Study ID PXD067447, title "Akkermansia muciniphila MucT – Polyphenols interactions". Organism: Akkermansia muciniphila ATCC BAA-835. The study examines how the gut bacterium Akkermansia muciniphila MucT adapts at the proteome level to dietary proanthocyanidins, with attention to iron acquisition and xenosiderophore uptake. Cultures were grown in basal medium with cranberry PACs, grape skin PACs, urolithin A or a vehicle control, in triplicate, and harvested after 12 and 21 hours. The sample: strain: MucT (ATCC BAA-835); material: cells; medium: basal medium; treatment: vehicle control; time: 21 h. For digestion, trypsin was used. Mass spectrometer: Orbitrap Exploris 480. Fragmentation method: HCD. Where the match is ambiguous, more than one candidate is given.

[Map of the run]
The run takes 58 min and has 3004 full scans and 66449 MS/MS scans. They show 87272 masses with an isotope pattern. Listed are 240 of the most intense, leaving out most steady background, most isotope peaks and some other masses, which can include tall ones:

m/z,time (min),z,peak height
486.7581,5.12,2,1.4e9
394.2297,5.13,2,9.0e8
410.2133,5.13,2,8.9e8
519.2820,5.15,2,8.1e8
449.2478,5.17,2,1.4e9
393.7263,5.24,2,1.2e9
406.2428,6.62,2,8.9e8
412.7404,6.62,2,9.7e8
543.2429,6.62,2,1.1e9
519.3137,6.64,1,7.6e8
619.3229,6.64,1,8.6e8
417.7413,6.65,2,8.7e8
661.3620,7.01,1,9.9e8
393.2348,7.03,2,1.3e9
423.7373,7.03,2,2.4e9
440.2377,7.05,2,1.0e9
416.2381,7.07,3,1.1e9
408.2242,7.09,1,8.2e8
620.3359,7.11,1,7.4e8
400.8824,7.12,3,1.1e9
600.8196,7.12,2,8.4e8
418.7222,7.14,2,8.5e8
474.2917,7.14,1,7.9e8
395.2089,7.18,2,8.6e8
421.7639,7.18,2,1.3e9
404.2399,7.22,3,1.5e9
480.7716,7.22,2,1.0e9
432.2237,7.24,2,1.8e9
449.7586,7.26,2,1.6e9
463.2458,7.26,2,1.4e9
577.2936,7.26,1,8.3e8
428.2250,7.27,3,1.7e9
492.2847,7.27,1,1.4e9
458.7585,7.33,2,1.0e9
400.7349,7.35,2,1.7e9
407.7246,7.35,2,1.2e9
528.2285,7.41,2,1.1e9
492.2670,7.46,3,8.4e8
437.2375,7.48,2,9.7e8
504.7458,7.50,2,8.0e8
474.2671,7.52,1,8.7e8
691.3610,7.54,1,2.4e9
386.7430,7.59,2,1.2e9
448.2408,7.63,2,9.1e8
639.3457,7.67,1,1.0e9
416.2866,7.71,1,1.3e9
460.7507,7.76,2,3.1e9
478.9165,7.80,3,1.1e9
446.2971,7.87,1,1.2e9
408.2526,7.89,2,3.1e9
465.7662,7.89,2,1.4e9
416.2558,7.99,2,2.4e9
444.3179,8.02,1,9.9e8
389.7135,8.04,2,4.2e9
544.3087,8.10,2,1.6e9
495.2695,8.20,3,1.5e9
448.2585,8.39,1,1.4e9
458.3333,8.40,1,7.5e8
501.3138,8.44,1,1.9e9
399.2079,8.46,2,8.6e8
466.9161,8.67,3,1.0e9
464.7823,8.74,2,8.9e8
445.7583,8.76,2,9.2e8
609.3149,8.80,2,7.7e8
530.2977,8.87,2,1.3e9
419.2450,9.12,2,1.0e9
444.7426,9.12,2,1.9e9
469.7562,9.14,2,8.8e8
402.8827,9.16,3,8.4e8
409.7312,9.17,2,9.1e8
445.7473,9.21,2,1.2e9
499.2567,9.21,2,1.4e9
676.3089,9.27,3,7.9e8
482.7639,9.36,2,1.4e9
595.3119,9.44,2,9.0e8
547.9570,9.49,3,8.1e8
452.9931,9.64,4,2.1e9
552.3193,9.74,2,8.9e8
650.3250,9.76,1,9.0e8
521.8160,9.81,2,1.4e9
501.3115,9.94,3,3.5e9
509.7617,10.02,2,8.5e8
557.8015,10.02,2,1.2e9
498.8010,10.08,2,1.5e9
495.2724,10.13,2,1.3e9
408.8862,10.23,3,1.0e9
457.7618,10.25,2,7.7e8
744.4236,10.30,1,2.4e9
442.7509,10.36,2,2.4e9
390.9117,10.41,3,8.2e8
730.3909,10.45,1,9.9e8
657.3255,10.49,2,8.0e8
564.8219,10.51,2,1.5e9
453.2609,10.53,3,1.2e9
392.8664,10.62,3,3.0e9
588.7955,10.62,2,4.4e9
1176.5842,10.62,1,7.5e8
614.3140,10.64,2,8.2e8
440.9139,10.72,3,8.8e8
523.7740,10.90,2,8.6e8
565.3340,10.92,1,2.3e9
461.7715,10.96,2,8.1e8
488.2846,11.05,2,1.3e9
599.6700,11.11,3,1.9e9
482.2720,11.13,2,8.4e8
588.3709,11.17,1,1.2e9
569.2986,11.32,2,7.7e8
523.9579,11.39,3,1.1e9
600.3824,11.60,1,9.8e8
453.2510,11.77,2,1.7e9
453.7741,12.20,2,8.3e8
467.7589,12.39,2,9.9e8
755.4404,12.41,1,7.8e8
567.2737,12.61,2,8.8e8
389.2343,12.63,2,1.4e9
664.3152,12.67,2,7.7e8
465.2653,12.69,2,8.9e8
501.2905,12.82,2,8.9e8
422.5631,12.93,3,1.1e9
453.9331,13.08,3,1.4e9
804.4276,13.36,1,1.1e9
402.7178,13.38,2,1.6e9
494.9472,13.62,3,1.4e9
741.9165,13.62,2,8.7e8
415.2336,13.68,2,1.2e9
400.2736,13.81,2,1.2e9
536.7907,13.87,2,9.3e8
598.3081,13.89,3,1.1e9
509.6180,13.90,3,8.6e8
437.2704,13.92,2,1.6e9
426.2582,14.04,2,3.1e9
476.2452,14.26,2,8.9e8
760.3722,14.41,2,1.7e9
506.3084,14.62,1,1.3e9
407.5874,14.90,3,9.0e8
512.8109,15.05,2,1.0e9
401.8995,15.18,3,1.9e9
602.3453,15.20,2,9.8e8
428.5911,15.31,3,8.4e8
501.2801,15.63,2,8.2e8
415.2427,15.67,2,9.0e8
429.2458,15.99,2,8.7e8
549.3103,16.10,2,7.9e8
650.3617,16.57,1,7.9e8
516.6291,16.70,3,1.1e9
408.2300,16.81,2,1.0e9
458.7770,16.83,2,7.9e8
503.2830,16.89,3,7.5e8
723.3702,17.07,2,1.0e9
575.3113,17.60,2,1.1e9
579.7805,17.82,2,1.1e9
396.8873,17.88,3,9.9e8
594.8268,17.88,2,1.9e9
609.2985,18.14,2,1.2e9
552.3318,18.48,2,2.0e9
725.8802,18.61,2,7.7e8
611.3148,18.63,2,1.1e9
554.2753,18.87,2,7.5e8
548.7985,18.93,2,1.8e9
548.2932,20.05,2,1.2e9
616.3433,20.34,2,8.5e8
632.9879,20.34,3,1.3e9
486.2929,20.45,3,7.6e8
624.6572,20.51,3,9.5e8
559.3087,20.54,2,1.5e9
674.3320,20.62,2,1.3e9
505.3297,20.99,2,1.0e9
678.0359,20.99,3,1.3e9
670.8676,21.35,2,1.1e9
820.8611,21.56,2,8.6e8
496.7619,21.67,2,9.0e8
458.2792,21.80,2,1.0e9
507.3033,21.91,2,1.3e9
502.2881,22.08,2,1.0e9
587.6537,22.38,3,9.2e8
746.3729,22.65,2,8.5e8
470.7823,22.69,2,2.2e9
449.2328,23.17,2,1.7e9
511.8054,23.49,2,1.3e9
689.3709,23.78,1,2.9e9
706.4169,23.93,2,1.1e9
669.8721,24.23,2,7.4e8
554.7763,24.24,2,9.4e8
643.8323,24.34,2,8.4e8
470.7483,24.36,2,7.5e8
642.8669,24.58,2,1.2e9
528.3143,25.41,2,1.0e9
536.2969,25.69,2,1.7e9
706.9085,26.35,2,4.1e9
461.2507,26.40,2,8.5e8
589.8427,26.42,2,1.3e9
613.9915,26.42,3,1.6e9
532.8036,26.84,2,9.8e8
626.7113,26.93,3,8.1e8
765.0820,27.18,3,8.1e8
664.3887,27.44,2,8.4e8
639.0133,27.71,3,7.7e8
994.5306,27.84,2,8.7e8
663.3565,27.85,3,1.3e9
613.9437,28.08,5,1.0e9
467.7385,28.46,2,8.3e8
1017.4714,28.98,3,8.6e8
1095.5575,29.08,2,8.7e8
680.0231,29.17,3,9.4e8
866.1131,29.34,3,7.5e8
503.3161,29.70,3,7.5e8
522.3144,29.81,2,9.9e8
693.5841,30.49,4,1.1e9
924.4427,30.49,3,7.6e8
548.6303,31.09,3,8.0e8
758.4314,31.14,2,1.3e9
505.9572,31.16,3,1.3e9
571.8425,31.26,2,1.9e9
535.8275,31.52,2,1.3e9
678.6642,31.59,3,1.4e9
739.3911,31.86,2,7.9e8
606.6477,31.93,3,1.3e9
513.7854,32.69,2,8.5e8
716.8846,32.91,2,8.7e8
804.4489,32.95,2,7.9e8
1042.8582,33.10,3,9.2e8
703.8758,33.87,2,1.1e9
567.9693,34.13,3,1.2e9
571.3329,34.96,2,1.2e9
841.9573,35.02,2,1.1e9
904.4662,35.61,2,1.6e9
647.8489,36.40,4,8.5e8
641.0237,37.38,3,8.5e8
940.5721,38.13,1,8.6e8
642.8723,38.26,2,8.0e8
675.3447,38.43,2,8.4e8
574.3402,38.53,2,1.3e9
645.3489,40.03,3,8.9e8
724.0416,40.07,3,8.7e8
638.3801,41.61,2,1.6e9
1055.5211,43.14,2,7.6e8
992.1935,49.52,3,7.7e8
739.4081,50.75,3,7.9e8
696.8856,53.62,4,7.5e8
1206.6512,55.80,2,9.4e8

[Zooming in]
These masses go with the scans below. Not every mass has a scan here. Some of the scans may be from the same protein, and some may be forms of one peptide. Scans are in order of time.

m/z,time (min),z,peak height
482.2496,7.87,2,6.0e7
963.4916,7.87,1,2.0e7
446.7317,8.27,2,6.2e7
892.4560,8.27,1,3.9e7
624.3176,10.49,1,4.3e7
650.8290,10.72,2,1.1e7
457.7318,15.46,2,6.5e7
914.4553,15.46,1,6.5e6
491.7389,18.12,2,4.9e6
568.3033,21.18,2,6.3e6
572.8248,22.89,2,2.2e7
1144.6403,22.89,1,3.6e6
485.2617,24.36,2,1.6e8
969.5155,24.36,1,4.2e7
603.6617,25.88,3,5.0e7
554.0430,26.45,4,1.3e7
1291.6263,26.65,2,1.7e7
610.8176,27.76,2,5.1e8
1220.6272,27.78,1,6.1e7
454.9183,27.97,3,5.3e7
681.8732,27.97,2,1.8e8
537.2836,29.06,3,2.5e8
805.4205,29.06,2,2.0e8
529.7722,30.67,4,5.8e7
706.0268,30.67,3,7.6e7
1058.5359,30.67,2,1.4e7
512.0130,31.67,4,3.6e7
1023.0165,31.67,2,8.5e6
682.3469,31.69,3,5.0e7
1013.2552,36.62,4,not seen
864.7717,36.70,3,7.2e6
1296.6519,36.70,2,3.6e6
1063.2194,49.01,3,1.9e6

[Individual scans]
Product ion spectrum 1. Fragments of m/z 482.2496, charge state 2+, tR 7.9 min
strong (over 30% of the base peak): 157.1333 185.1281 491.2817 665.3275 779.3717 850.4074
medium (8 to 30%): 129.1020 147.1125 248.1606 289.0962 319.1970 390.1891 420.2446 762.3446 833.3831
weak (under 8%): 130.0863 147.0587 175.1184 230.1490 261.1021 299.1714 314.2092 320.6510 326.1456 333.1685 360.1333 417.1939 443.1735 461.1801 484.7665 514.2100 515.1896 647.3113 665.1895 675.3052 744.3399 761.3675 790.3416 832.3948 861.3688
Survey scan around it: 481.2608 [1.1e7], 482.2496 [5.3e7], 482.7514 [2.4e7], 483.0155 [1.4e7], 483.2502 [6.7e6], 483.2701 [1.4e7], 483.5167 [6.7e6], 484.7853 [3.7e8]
Suggested sequence: LANC(pam)ATATK
Confidence: strong, 90%
Marked peaks: 779.3717 -> y7, 850.4074 -> y8, 157.1333 -> a2, 665.3275 -> y6, 185.1281 -> b2, 491.2817 -> y5, 420.2446 -> y4, 762.3446 -> y7-NH3, 319.1970 -> y3, 833.3831 -> y8-NH3, 248.1606 -> y2, 289.0962 -> int. NC(pam), 147.1125 -> y1, 129.1020 -> y1-H2O, 390.1891 -> y7 2+, 261.1021 -> int. NC(pam)-CO, 360.1333 -> int. ANC(pam), 299.1714 -> b3, 761.3675 -> y7-H2O, 130.0863 -> y1-NH3, 832.3948 -> y8-H2O, 417.1939 -> y8-NH3 2+, 461.1801 -> int. NC(pam)AT, 333.1685 -> y6 2+, 230.1490 -> y2-H2O, 647.3113 -> y6-H2O

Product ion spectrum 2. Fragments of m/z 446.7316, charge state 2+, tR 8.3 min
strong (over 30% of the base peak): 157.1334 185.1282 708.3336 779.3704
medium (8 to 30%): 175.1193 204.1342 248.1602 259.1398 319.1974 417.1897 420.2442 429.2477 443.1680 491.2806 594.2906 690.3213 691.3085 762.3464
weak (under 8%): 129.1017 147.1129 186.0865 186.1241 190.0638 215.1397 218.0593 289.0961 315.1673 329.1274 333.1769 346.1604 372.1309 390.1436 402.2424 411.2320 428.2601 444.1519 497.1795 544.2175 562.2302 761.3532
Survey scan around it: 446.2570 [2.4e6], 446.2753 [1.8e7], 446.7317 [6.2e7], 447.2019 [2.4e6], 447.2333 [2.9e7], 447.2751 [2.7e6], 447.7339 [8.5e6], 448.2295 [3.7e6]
Relative to scan 1, this peptide measures about 71.04 Da lighter. Shared peaks include scan 1's b2, y1, y2, y3, y4 and y5. Shifted by that mass: scan 1's y6 to 594.2906, y7 to 708.3336, y8 to 779.3704.
Suggested sequence: LANCATATK
Confidence: very strong, 99%
Marked peaks: 708.3336 -> y7, 779.3704 -> y8, 157.1334 -> a2, 185.1282 -> b2, 594.2906 -> y6, 420.2442 -> y4, 491.2806 -> y5, 691.3085 -> y7-NH3, 762.3464 -> y8-NH3, 319.1974 -> y3, 248.1602 -> y2, 690.3213 -> y7-H2O, 129.1017 -> y1-H2O, 147.1129 -> y1, 289.0961 -> int. ANC, 390.1436 -> int. NCAT, 186.0865 -> int. AN, 761.3532 -> y8-H2O, 218.0593 -> int. NC, 346.1604 -> y7-NH3 2+, 190.0638 -> int. NC-CO

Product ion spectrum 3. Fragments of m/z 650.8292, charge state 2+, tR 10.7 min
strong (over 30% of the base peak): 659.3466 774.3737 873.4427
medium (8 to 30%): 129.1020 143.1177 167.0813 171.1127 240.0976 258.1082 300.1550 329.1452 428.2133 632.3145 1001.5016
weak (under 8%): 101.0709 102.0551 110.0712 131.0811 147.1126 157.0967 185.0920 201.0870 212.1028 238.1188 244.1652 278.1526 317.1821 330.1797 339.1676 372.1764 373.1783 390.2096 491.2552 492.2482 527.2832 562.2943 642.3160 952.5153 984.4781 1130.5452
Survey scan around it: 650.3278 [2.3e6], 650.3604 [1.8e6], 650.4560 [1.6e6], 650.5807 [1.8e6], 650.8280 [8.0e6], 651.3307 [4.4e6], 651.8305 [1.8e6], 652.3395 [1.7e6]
Suggested sequence: VAEQVDPATQSR
Confidence: very strong, 99%
Marked peaks: 659.3466 -> y6, 774.3737 -> y7, 873.4427 -> y8, 171.1127 -> b2, 428.2133 -> b4, 1001.5016 -> y9, 240.0976 -> int. EQ-H2O, 258.1082 -> int. EQ, 329.1452 -> int. AEQ, 300.1550 -> b3, 143.1177 -> a2, 1130.5452 -> y10, 492.2482 -> y9-H2O 2+, 330.1797 -> y6 2+, 984.4781 -> y9-NH3, 491.2552 -> y4, 201.0870 -> int. AE, 527.2832 -> b5, 390.2096 -> y3, 562.2943 -> y5, 101.0709 -> Imm-Q, 102.0551 -> Imm-E

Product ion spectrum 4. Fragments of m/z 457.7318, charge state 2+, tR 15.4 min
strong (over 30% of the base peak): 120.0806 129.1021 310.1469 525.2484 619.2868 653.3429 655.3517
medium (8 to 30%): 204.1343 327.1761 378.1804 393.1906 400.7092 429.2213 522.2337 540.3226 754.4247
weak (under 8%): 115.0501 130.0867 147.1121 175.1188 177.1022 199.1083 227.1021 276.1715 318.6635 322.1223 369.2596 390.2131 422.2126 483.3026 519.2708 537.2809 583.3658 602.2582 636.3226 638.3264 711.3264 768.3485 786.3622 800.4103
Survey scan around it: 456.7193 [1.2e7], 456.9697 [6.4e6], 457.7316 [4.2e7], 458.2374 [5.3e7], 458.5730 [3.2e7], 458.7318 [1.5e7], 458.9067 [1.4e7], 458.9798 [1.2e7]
Suggested sequence: GGFKFC(pam)GK
Confidence: strong, 90%
Marked peaks: 129.1021 -> y1-H2O, 525.2484 -> y4, 120.0806 -> Imm-F, 653.3429 -> y5, 378.1804 -> y3, 400.7092 -> y6 2+, 429.2213 -> y7 2+, 204.1343 -> y2, 327.1761 -> y5 2+, 147.1121 -> y1, 276.1715 -> int. FK, 800.4103 -> y6, 130.0867 -> y1-NH3, 537.2809 -> b5, 519.2708 -> b5-H2O, 322.1223 -> int. FC(pam), 636.3226 -> y5-NH3, 115.0501 -> b2, 711.3264 -> b6, 768.3485 -> b7, 318.6635 -> y5-NH3 2+, 390.2131 -> b4

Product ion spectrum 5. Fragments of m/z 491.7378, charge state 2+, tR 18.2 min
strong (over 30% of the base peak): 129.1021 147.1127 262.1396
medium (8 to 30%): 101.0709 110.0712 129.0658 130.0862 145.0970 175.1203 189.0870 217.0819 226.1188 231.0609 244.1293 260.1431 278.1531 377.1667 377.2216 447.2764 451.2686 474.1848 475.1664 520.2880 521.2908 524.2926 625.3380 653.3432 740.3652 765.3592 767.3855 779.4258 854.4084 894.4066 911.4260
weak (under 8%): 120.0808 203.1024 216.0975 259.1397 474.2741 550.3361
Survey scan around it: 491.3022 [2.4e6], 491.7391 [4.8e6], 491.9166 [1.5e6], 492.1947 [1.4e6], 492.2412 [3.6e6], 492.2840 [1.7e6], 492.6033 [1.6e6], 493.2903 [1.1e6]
Suggested sequence: AGNDTFVMK
Confidence: very strong, 99%
Marked peaks: 147.1127 -> y1, 129.1021 -> y1-H2O, 130.0862 -> y1-NH3, 278.1531 -> y2, 129.0658 -> b2, 911.4260 -> y8, 740.3652 -> y6, 625.3380 -> y5, 854.4084 -> y7, 524.2926 -> y4, 894.4066 -> y8-NH3, 101.0709 -> a2, 260.1431 -> y2-H2O, 377.2216 -> y3, 120.0808 -> Imm-F

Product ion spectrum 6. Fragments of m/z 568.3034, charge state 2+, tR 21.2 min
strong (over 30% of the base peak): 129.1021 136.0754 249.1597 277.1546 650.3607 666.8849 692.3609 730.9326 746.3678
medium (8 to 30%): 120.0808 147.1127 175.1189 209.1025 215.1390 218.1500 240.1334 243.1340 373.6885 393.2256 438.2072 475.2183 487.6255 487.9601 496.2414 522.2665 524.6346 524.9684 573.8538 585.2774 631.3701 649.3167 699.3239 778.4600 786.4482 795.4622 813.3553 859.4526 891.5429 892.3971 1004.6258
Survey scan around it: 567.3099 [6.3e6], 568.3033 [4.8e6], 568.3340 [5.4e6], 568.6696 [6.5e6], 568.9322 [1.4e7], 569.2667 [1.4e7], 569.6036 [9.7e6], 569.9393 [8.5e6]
Suggested sequence: YILPTGEAGSK
Confidence: strong, 90%
Marked peaks: 129.1021 -> y1-H2O, 746.3678 -> y8, 249.1597 -> a2, 277.1546 -> b2, 136.0754 -> Imm-Y, 859.4526 -> y9, 373.6885 -> y8 2+, 147.1127 -> y1, 649.3167 -> y7
Probably mixed in: IEKADAALLKKEFAR, charge 3, m/z 568.33; its peaks: 175.1189 -> y1, 243.1340 -> b2, 393.2256 -> y3, 522.2665 -> y4, 650.3607 -> y5, 778.4600 -> y6, 891.5429 -> y7, 1004.6258 -> y8

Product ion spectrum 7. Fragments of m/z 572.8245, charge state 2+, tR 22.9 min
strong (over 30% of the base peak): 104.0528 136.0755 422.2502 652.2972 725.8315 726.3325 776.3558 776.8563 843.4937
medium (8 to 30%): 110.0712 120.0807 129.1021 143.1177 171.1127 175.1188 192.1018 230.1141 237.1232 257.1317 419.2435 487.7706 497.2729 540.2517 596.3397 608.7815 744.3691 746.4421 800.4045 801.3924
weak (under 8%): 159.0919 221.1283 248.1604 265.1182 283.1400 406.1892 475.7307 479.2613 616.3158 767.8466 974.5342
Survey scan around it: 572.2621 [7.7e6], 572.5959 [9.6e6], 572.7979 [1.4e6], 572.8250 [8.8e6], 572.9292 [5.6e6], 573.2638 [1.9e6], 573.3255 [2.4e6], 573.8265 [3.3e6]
Suggested sequence: GLMPGQTIVTK
Confidence: strong, 90%
Marked peaks: 843.4937 -> y8, 422.2502 -> y8 2+, 104.0528 -> Imm-M, 746.4421 -> y7, 143.1177 -> a2, 171.1127 -> b2, 129.1021 -> y1-H2O, 487.7706 -> y9 2+, 596.3397 -> int. PGQTIV, 497.2729 -> int. PGQTI, 479.2613 -> y9-NH3 2+, 974.5342 -> y9, 283.1400 -> int. PGQ, 248.1604 -> y2

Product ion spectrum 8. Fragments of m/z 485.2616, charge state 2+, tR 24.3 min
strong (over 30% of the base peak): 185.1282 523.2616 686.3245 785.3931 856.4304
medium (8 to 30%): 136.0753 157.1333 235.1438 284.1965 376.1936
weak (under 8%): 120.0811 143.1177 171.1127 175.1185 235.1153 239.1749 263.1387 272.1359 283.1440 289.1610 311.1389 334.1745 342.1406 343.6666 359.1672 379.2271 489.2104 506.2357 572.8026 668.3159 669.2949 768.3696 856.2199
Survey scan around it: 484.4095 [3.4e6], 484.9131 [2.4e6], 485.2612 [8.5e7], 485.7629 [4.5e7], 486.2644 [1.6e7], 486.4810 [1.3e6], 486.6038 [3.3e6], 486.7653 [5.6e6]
Suggested sequence: LAVYFSNR
Confidence: very strong, 99%
Marked peaks: 686.3245 -> y5, 785.3931 -> y6, 523.2616 -> y4, 185.1282 -> b2, 856.4304 -> y7, 157.1333 -> a2, 376.1936 -> y3, 235.1438 -> int. VY-CO, 136.0753 -> Imm-Y, 284.1965 -> b3, 263.1387 -> int. VY, 175.1185 -> y1, 506.2357 -> y4-NH3, 669.2949 -> y5-NH3, 359.1672 -> y3-NH3, 143.1177 -> int. AV-CO, 272.1359 -> y2-NH3, 120.0811 -> Imm-F, 343.6666 -> y5 2+, 768.3696 -> y6-NH3, 289.1610 -> y2, 283.1440 -> int. YF-CO, 334.1745 -> int. AVY, 171.1127 -> int. AV, 311.1389 -> int. YF, 668.3159 -> y5-H2O

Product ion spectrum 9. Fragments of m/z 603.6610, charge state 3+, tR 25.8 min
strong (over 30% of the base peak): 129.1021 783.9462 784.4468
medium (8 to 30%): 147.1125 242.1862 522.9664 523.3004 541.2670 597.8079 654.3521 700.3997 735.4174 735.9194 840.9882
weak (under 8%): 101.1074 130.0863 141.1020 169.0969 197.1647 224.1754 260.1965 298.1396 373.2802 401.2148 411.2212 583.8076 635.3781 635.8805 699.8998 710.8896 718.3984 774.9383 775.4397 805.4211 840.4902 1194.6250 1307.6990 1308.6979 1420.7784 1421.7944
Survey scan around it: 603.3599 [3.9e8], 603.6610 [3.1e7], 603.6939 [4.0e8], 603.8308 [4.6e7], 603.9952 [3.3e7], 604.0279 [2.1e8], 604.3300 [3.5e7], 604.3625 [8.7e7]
Suggested sequence: GQNRVVFDYYPPLLK
Confidence: very weak, 35%
Not ruled out: AKAANVTEVVFDRGGFK (very weak, 35%); anything else (very weak, 30%)
More than one peptide fits the precursor and some of the fragments.
Marked peaks under the best match: 129.1021 -> y1-H2O, 147.1125 -> y1, 242.1862 -> y2-H2O, 260.1965 -> y2, 130.0863 -> y1-NH3, 401.2148 -> b7 2+, 373.2802 -> y3, 101.1074 -> Imm-K

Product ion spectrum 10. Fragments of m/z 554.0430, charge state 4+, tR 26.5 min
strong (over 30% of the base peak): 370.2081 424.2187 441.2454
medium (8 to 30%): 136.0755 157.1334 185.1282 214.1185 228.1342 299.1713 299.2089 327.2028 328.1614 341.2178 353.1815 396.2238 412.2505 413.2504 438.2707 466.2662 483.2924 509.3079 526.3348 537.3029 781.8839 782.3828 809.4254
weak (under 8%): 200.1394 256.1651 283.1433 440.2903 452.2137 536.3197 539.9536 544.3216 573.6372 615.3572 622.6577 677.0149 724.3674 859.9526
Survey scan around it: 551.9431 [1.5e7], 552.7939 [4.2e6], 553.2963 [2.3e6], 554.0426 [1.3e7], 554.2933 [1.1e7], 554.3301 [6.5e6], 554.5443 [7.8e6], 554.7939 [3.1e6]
Suggested sequence: ALYFTPDRIPEGTHAGQLAR
Confidence: strong, 90%
Marked peaks: 157.1334 -> a2, 136.0755 -> Imm-Y, 809.4254 -> y15 2+, 185.1282 -> b2, 615.3572 -> y6, 859.9526 -> y16 2+, 677.0149 -> y18 3+, 539.9536 -> y15 3+, 573.6372 -> y16 3+, 544.3216 -> y5, 622.6577 -> y17 3+

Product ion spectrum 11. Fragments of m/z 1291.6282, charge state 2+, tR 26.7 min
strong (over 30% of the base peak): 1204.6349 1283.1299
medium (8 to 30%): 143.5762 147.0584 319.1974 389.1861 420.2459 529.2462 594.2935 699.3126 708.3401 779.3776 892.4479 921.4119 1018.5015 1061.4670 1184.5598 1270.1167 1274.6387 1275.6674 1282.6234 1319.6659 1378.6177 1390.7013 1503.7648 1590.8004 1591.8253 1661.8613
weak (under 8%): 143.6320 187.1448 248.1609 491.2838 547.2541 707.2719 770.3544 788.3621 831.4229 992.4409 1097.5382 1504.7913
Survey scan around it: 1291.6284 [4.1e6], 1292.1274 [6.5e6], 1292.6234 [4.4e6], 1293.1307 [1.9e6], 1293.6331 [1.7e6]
Relative to scan 1, this peptide measures about 1618.76 Da heavier. Shared peaks include scan 1's y2, y3, y4 and y5.
Suggested sequence: TIC(pam)SASTADASIADPSKLANCATATK
Confidence: strong, 90%
Marked peaks: 1204.6349 -> y12, 1283.1299 -> precursor-NH3 2+, 1390.7013 -> y14, 1184.5598 -> y24 2+, 1319.6659 -> y13, 1282.6234 -> precursor-H2O 2+, 1661.8613 -> y17, 779.3776 -> y8, 708.3401 -> y7, 529.2462 -> b5-H2O, 420.2459 -> y4, 921.4119 -> b9, 1018.5015 -> y21 2+, 892.4479 -> y9, 1590.8004 -> y16, 319.1974 -> y3, 594.2935 -> y6, 1378.6177 -> b14, 1061.4670 -> b11-H2O, 389.1861 -> b3, 1097.5382 -> y23 2+, 547.2541 -> b5, 491.2838 -> y5, 248.1609 -> y2, 992.4409 -> b10, 831.4229 -> y17 2+, 187.1448 -> a2, 788.3621 -> b8-H2O

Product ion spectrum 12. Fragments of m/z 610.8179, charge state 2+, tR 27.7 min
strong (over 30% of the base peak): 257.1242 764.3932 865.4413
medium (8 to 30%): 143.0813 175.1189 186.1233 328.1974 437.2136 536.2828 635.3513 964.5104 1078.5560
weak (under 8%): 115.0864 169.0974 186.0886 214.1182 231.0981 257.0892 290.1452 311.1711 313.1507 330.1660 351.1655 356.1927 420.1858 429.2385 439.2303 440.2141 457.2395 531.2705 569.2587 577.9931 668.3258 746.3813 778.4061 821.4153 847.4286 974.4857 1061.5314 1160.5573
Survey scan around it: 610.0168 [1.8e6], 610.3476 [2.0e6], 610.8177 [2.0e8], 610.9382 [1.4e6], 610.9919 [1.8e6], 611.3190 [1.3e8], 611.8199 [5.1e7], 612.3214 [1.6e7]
Suggested sequence: AANVTEVVFDR
Confidence: very strong, 99%
Marked peaks: 865.4413 -> y7, 257.1242 -> b3, 764.3932 -> y6, 635.3513 -> y5, 964.5104 -> y8, 536.2828 -> y4, 186.1233 -> int. NV-CO, 328.1974 -> a4, 143.0813 -> b2, 175.1189 -> y1, 437.2136 -> y3, 1078.5560 -> y9, 115.0864 -> a2, 356.1927 -> b4, 214.1182 -> int. NV, 186.0886 -> int. AN, 457.2395 -> b5, 330.1660 -> int. VTE, 1061.5314 -> y9-NH3, 531.2705 -> y9-NH3 2+, 746.3813 -> y6-H2O, 420.1858 -> y3-NH3, 290.1452 -> y2, 440.2141 -> b5-NH3, 847.4286 -> y7-H2O, 569.2587 -> b6-NH3, 231.0981 -> int. TE, 439.2303 -> b5-H2O, 668.3258 -> b7-NH3

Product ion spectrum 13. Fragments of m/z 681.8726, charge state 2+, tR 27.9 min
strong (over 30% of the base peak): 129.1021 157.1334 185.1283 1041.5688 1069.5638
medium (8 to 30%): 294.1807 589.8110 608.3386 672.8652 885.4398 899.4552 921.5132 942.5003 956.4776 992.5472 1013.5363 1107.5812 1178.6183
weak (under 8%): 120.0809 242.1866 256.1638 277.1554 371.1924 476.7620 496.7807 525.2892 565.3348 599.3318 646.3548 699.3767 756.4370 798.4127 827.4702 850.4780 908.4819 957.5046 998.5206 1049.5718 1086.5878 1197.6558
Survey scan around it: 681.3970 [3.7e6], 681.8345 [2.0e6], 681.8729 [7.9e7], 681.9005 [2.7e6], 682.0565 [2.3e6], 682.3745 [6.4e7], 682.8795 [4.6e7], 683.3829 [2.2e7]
Suggested sequence: ALADAARETGLKF
Confidence: very strong, 99%
Marked peaks: 1069.5638 -> b11, 157.1334 -> a2, 1041.5688 -> a11, 185.1283 -> b2, 294.1807 -> y2, 1178.6183 -> y11, 956.4776 -> b10, 1107.5812 -> y10, 672.8652 -> precursor-H2O 2+, 589.8110 -> y11 2+, 992.5472 -> y9, 921.5132 -> y8, 899.4552 -> b9, 496.7807 -> y9 2+, 646.3548 -> y12 2+, 798.4127 -> b8, 277.1554 -> y2-NH3, 599.3318 -> b12 2+, 371.1924 -> b4, 256.1638 -> b3, 120.0809 -> Imm-F, 242.1866 -> int. LK, 565.3348 -> y5, 1197.6558 -> b12, 850.4780 -> y7

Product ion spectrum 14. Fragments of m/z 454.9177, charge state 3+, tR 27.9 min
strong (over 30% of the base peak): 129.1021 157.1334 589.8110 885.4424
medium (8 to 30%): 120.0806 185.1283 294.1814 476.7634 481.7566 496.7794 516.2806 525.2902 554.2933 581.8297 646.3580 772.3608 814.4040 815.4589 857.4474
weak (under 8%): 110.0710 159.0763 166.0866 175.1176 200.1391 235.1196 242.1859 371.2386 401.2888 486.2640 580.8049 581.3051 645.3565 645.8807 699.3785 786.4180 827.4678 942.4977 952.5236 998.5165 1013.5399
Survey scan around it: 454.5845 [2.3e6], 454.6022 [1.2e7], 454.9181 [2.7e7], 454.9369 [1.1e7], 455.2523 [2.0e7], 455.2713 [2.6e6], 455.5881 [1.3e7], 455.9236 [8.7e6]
The same neutral mass as scan 13, in a different charge state and at about the same time. Recurring here: that scan's b2, y2, y9 2+, y11 2+ and y12 2+.
Suggested sequence: ALADAARETGLKF
Confidence: very strong, 99%
Marked peaks: 157.1334 -> a2, 589.8110 -> y11 2+, 185.1283 -> b2, 120.0806 -> Imm-F, 294.1814 -> y2, 554.2933 -> y10 2+, 496.7794 -> y9 2+, 646.3580 -> y12 2+, 581.3051 -> y11-H2O 2+ 13C, 166.0866 -> y1, 580.8049 -> y11-H2O 2+
Probably mixed in: AKLPHGLEDLIR, charge 3, m/z 454.60; its peaks: 175.1176 -> y1, 200.1391 -> b2, 401.2888 -> y3, 645.3565 -> y5, 815.4589 -> y7, 952.5236 -> y8

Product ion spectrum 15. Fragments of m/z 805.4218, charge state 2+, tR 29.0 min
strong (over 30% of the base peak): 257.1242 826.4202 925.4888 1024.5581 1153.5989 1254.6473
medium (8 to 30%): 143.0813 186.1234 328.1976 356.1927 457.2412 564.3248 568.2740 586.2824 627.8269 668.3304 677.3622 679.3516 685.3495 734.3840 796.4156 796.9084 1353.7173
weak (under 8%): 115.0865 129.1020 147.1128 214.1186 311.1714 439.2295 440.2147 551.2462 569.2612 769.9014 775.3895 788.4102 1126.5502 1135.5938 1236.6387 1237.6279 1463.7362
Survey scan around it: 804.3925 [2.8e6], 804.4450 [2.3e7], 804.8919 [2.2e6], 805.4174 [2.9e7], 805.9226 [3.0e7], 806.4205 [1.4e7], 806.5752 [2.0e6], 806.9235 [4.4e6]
Against scan 12, this peptide measures about 389.21 Da heavier. Shared peaks include that scan's b2, b3, b4 and b5. Shifted by that mass: that scan's y1 to 564.3248 (y5 here), y2 to 679.3516 (y6 here), y3 to 826.4202 (y7 here), y4 to 925.4888 (y8 here), y5 to 1024.5581 (y9 here).
Suggested sequence: AANVTEVVFDRGGFK
Confidence: very strong, 99%
Marked peaks: 1254.6473 -> y11, 925.4888 -> y8, 257.1242 -> b3, 1153.5989 -> y10, 1024.5581 -> y9, 826.4202 -> y7, 328.1976 -> a4, 734.3840 -> y13 2+, 564.3248 -> y5, 356.1927 -> b4, 627.8269 -> y11 2+, 796.9084 -> precursor-NH3 2+, 568.2740 -> b6-H2O, 186.1234 -> int. NV-CO, 1353.7173 -> y12, 586.2824 -> b6, 679.3516 -> y6, 457.2412 -> b5, 143.0813 -> b2, 677.3622 -> y12 2+, 685.3495 -> b7, 668.3304 -> b7-NH3, 796.4156 -> precursor-H2O 2+, 769.9014 -> y14 2+, 569.2612 -> b6-NH3, 439.2295 -> b5-H2O, 214.1186 -> int. NV, 147.1128 -> y1, 1135.5938 -> y10-H2O, 129.1020 -> y1-H2O, 115.0865 -> a2, 440.2147 -> b5-NH3, 1237.6279 -> y11-NH3, 1236.6387 -> y11-H2O, 1463.7362 -> b14

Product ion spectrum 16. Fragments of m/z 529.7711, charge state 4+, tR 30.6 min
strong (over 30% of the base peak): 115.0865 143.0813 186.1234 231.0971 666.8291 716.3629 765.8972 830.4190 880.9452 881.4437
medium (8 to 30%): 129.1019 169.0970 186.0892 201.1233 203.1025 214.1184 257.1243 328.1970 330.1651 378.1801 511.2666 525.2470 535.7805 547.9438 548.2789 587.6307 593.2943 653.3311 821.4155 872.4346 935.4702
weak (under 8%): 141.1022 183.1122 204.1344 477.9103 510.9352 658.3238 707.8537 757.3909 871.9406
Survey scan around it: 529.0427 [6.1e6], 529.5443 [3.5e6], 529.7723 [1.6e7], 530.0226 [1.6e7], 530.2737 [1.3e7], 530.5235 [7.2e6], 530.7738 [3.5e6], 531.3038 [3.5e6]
Relative to scan 4, this peptide measures about 1201.61 Da heavier. Recurring here: that scan's y2, y3 and y4.
Suggested sequence: AANVTEVVFDRGGFKFC(pam)GK
Confidence: strong, 90%
Marked peaks: 881.4437 -> y15 2+ 13C, 716.3629 -> y12 2+, 880.9452 -> y15 2+, 765.8972 -> y13 2+, 186.1234 -> y2-H2O, 115.0865 -> a2, 666.8291 -> y11 2+, 830.4190 -> y14 2+, 143.0813 -> b2, 231.0971 -> int. TE, 257.1243 -> b3, 203.1025 -> int. TE-CO, 378.1801 -> y3, 525.2470 -> y4, 186.0892 -> int. AN, 214.1184 -> int. NV, 330.1651 -> int. VTE, 201.1233 -> int. VT, 587.6307 -> y15 3+, 535.7805 -> y9 2+, 821.4155 -> y14-H2O 2+, 593.2943 -> y10 2+, 872.4346 -> y15-NH3 2+, 129.1019 -> y1-H2O, 511.2666 -> y13 3+ 13C, 510.9352 -> y13 3+, 477.9103 -> y12 3+, 757.3909 -> y13-NH3 2+, 204.1344 -> y2, 707.8537 -> y12-NH3 2+, 183.1122 -> int. VT-H2O, 871.9406 -> y15-H2O 2+

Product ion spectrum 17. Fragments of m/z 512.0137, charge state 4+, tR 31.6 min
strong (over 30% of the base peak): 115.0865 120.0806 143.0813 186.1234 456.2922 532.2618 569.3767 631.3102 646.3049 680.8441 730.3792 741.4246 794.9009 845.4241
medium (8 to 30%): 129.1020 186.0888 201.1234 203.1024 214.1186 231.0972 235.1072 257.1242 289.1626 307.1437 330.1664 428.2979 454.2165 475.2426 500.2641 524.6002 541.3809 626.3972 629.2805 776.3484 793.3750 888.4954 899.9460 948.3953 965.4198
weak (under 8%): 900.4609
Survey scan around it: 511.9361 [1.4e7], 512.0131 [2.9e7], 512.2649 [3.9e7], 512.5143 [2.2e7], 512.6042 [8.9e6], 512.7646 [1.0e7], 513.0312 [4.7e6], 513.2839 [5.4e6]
Relative to scan 16, the neutral mass is about 71.03 Da lighter. Shared peaks include that scan's b2 and b3. Moved by the same mass, divided by the ion's charge: that scan's y3 to 307.1437, y4 to 454.2165, y9 2+ to 500.2641, y11 2+ to 631.3102, y12 2+ to 680.8441.
Suggested sequence: AANVTEVVFDRGGFKFCGK
Confidence: very strong, 99%
Marked peaks: 120.0806 -> Imm-F, 845.4241 -> y15 2+, 730.3792 -> y13 2+, 680.8441 -> y12 2+, 115.0865 -> a2, 186.1234 -> y2-H2O, 631.3102 -> y11 2+, 794.9009 -> y14 2+, 143.0813 -> b2, 231.0972 -> int. TE, 257.1242 -> b3, 203.1024 -> int. TE-CO, 454.2165 -> y4, 186.0888 -> int. AN, 214.1186 -> int. NV, 129.1020 -> y1-H2O, 330.1664 -> int. VTE, 201.1234 -> int. VT, 307.1437 -> y3, 500.2641 -> y9 2+
Probably mixed in: RVSLIGDFNGWNR, charge 3, m/z 511.93; its peaks: 289.1626 -> y2, 456.2922 -> b4, 475.2426 -> y3, 532.2618 -> y4, 569.3767 -> b5, 626.3972 -> b6, 646.3049 -> y5, 741.4246 -> b7, 793.3750 -> y6, 888.4954 -> b8, 965.4198 -> y8

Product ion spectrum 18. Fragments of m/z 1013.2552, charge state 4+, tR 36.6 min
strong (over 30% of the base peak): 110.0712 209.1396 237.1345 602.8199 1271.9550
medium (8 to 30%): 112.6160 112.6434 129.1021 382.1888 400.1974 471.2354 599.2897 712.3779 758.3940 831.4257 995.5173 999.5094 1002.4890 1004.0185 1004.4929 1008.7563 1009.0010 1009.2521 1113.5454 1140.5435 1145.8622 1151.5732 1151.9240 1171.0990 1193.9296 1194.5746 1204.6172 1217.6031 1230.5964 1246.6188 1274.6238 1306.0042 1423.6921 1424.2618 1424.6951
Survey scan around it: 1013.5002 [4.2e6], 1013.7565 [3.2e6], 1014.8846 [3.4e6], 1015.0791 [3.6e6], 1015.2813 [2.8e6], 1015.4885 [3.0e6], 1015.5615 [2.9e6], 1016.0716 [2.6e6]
Suggested sequence: HVYAQIIDDTVGRTIC(pam)SASTADASIADPSKLANCATATK
Confidence: very weak, 30%
Not ruled out: anything else (moderate, 70%)
Marked peaks: 237.1345 -> b2, 1271.9550 -> y37 3+, 209.1396 -> a2, 602.8199 -> y12 2+, 110.0712 -> Imm-H, 1009.0010 -> precursor-NH3 4+, 1009.2521 -> precursor-NH3 4+ 13C, 129.1021 -> y1-H2O, 712.3779 -> b6, 1217.6031 -> y36 3+, 1008.7563 -> precursor-H2O 4+, 1113.5454 -> y33 3+, 1423.6921 -> b27 2+, 471.2354 -> b4, 599.2897 -> b5, 382.1888 -> b3-H2O, 400.1974 -> b3, 831.4257 -> y17 2+, 1193.9296 -> y35 3+, 1230.5964 -> b23 2+

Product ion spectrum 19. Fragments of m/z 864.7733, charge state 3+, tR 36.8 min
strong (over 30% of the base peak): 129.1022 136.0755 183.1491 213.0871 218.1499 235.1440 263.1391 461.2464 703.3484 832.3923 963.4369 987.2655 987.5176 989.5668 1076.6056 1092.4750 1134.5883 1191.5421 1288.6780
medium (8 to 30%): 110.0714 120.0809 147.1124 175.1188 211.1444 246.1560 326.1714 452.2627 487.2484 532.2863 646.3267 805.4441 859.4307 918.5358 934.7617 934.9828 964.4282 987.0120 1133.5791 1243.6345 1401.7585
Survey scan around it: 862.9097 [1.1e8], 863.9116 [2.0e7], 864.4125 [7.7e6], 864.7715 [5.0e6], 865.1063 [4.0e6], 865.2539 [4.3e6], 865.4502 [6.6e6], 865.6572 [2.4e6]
Suggested sequence: KGELLYTLASPDIVEMEGNASQAR
Confidence: very strong, 99%
Marked peaks: 703.3484 -> y7, 832.3923 -> y8, 963.4369 -> y9, 1092.4750 -> y10, 1288.6780 -> b12, 1076.6056 -> b10, 136.0755 -> Imm-Y, 461.2464 -> y4, 989.5668 -> b9, 213.0871 -> int. PD, 1191.5421 -> y11, 646.3267 -> y6, 175.1188 -> y1, 1401.7585 -> b13, 918.5358 -> b8, 326.1714 -> int. PDI, 532.2863 -> y5, 805.4441 -> b7, 246.1560 -> y2

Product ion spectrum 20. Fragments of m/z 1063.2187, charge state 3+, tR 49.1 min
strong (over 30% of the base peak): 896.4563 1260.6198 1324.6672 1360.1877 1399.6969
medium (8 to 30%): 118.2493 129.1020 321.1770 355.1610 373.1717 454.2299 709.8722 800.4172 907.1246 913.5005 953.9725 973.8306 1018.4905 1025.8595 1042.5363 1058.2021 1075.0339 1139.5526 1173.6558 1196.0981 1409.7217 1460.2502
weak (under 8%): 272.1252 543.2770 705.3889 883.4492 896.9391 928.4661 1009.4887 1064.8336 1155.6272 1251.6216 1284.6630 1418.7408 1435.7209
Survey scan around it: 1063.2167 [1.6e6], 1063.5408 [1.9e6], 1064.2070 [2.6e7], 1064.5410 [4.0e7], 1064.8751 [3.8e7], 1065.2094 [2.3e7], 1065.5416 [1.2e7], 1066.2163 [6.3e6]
Suggested sequence: unassigned

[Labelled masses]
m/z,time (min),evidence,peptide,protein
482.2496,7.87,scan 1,LANC(pam)ATATK,rplR
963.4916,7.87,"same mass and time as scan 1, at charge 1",LANC(pam)ATATK,rplR
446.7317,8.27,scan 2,LANCATATK,rplR
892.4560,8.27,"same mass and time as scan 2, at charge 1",LANCATATK,rplR
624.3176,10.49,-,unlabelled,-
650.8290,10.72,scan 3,VAEQVDPATQSR,Membrane-fusion protein-like protein (B2UR01)
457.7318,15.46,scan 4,GGFKFC(pam)GK,rplR
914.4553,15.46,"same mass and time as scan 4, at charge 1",GGFKFC(pam)GK,rplR
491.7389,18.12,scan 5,AGNDTFVMK,Membrane-fusion protein-like protein (B2UR01)
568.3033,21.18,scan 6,YILPTGEAGSK,Membrane-fusion protein-like protein (B2UR01)
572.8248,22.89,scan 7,GLMPGQTIVTK,Membrane-fusion protein-like protein (B2UR01)
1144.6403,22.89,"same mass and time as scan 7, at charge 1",GLMPGQTIVTK,Membrane-fusion protein-like protein (B2UR01)
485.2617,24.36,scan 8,LAVYFSNR,rplR
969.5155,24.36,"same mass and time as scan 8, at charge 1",LAVYFSNR,rplR
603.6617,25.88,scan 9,GQNRVVFDYYPPLLK (only a guess),-
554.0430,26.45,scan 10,ALYFTPDRIPEGTHAGQLAR,Membrane-fusion protein-like protein (B2UR01)
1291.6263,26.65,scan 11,TIC(pam)SASTADASIADPSKLANCATATK,rplR
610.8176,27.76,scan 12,AANVTEVVFDR,rplR
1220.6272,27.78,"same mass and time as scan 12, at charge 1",AANVTEVVFDR,rplR
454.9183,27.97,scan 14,ALADAARETGLKF,rplR
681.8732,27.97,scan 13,ALADAARETGLKF,rplR
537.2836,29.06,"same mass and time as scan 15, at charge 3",AANVTEVVFDRGGFK,rplR
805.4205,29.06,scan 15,AANVTEVVFDRGGFK,rplR
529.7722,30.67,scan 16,AANVTEVVFDRGGFKFC(pam)GK,rplR
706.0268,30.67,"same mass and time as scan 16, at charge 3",AANVTEVVFDRGGFKFC(pam)GK,rplR
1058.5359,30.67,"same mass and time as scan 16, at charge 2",AANVTEVVFDRGGFKFC(pam)GK,rplR
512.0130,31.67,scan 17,AANVTEVVFDRGGFKFCGK,rplR
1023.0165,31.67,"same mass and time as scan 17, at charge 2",AANVTEVVFDRGGFKFCGK,rplR
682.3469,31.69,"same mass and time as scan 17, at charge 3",AANVTEVVFDRGGFKFCGK,rplR
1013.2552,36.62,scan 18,HVYAQIIDDTVGRTIC(pam)SASTADASIADPSKLANCATATK (only a guess),"rplR, if the peptide is right"
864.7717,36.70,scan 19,KGELLYTLASPDIVEMEGNASQAR,Membrane-fusion protein-like protein (B2UR01)
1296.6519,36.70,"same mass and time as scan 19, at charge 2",KGELLYTLASPDIVEMEGNASQAR,Membrane-fusion protein-like protein (B2UR01)
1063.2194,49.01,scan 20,unlabelled,-

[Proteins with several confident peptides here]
- Scans 1, 2, 4, 8, 11, 12, 13, 14, 15, 16 and 17: 8 peptides of Large ribosomal subunit protein uL18 (rplR, B2UQM6). These scans cover residues 30-37, 51-76, 87-105 and 108-120 of its 120 residues. Scan 18 may belong here too.
- Scans 3, 5, 6, 7, 10 and 19: 6 peptides of Membrane-fusion protein-like protein (Amuc_1060, B2UR01). These scans cover residues 177-200, 341-372, 406-414, 430-440 and 447-457 of its 474 residues.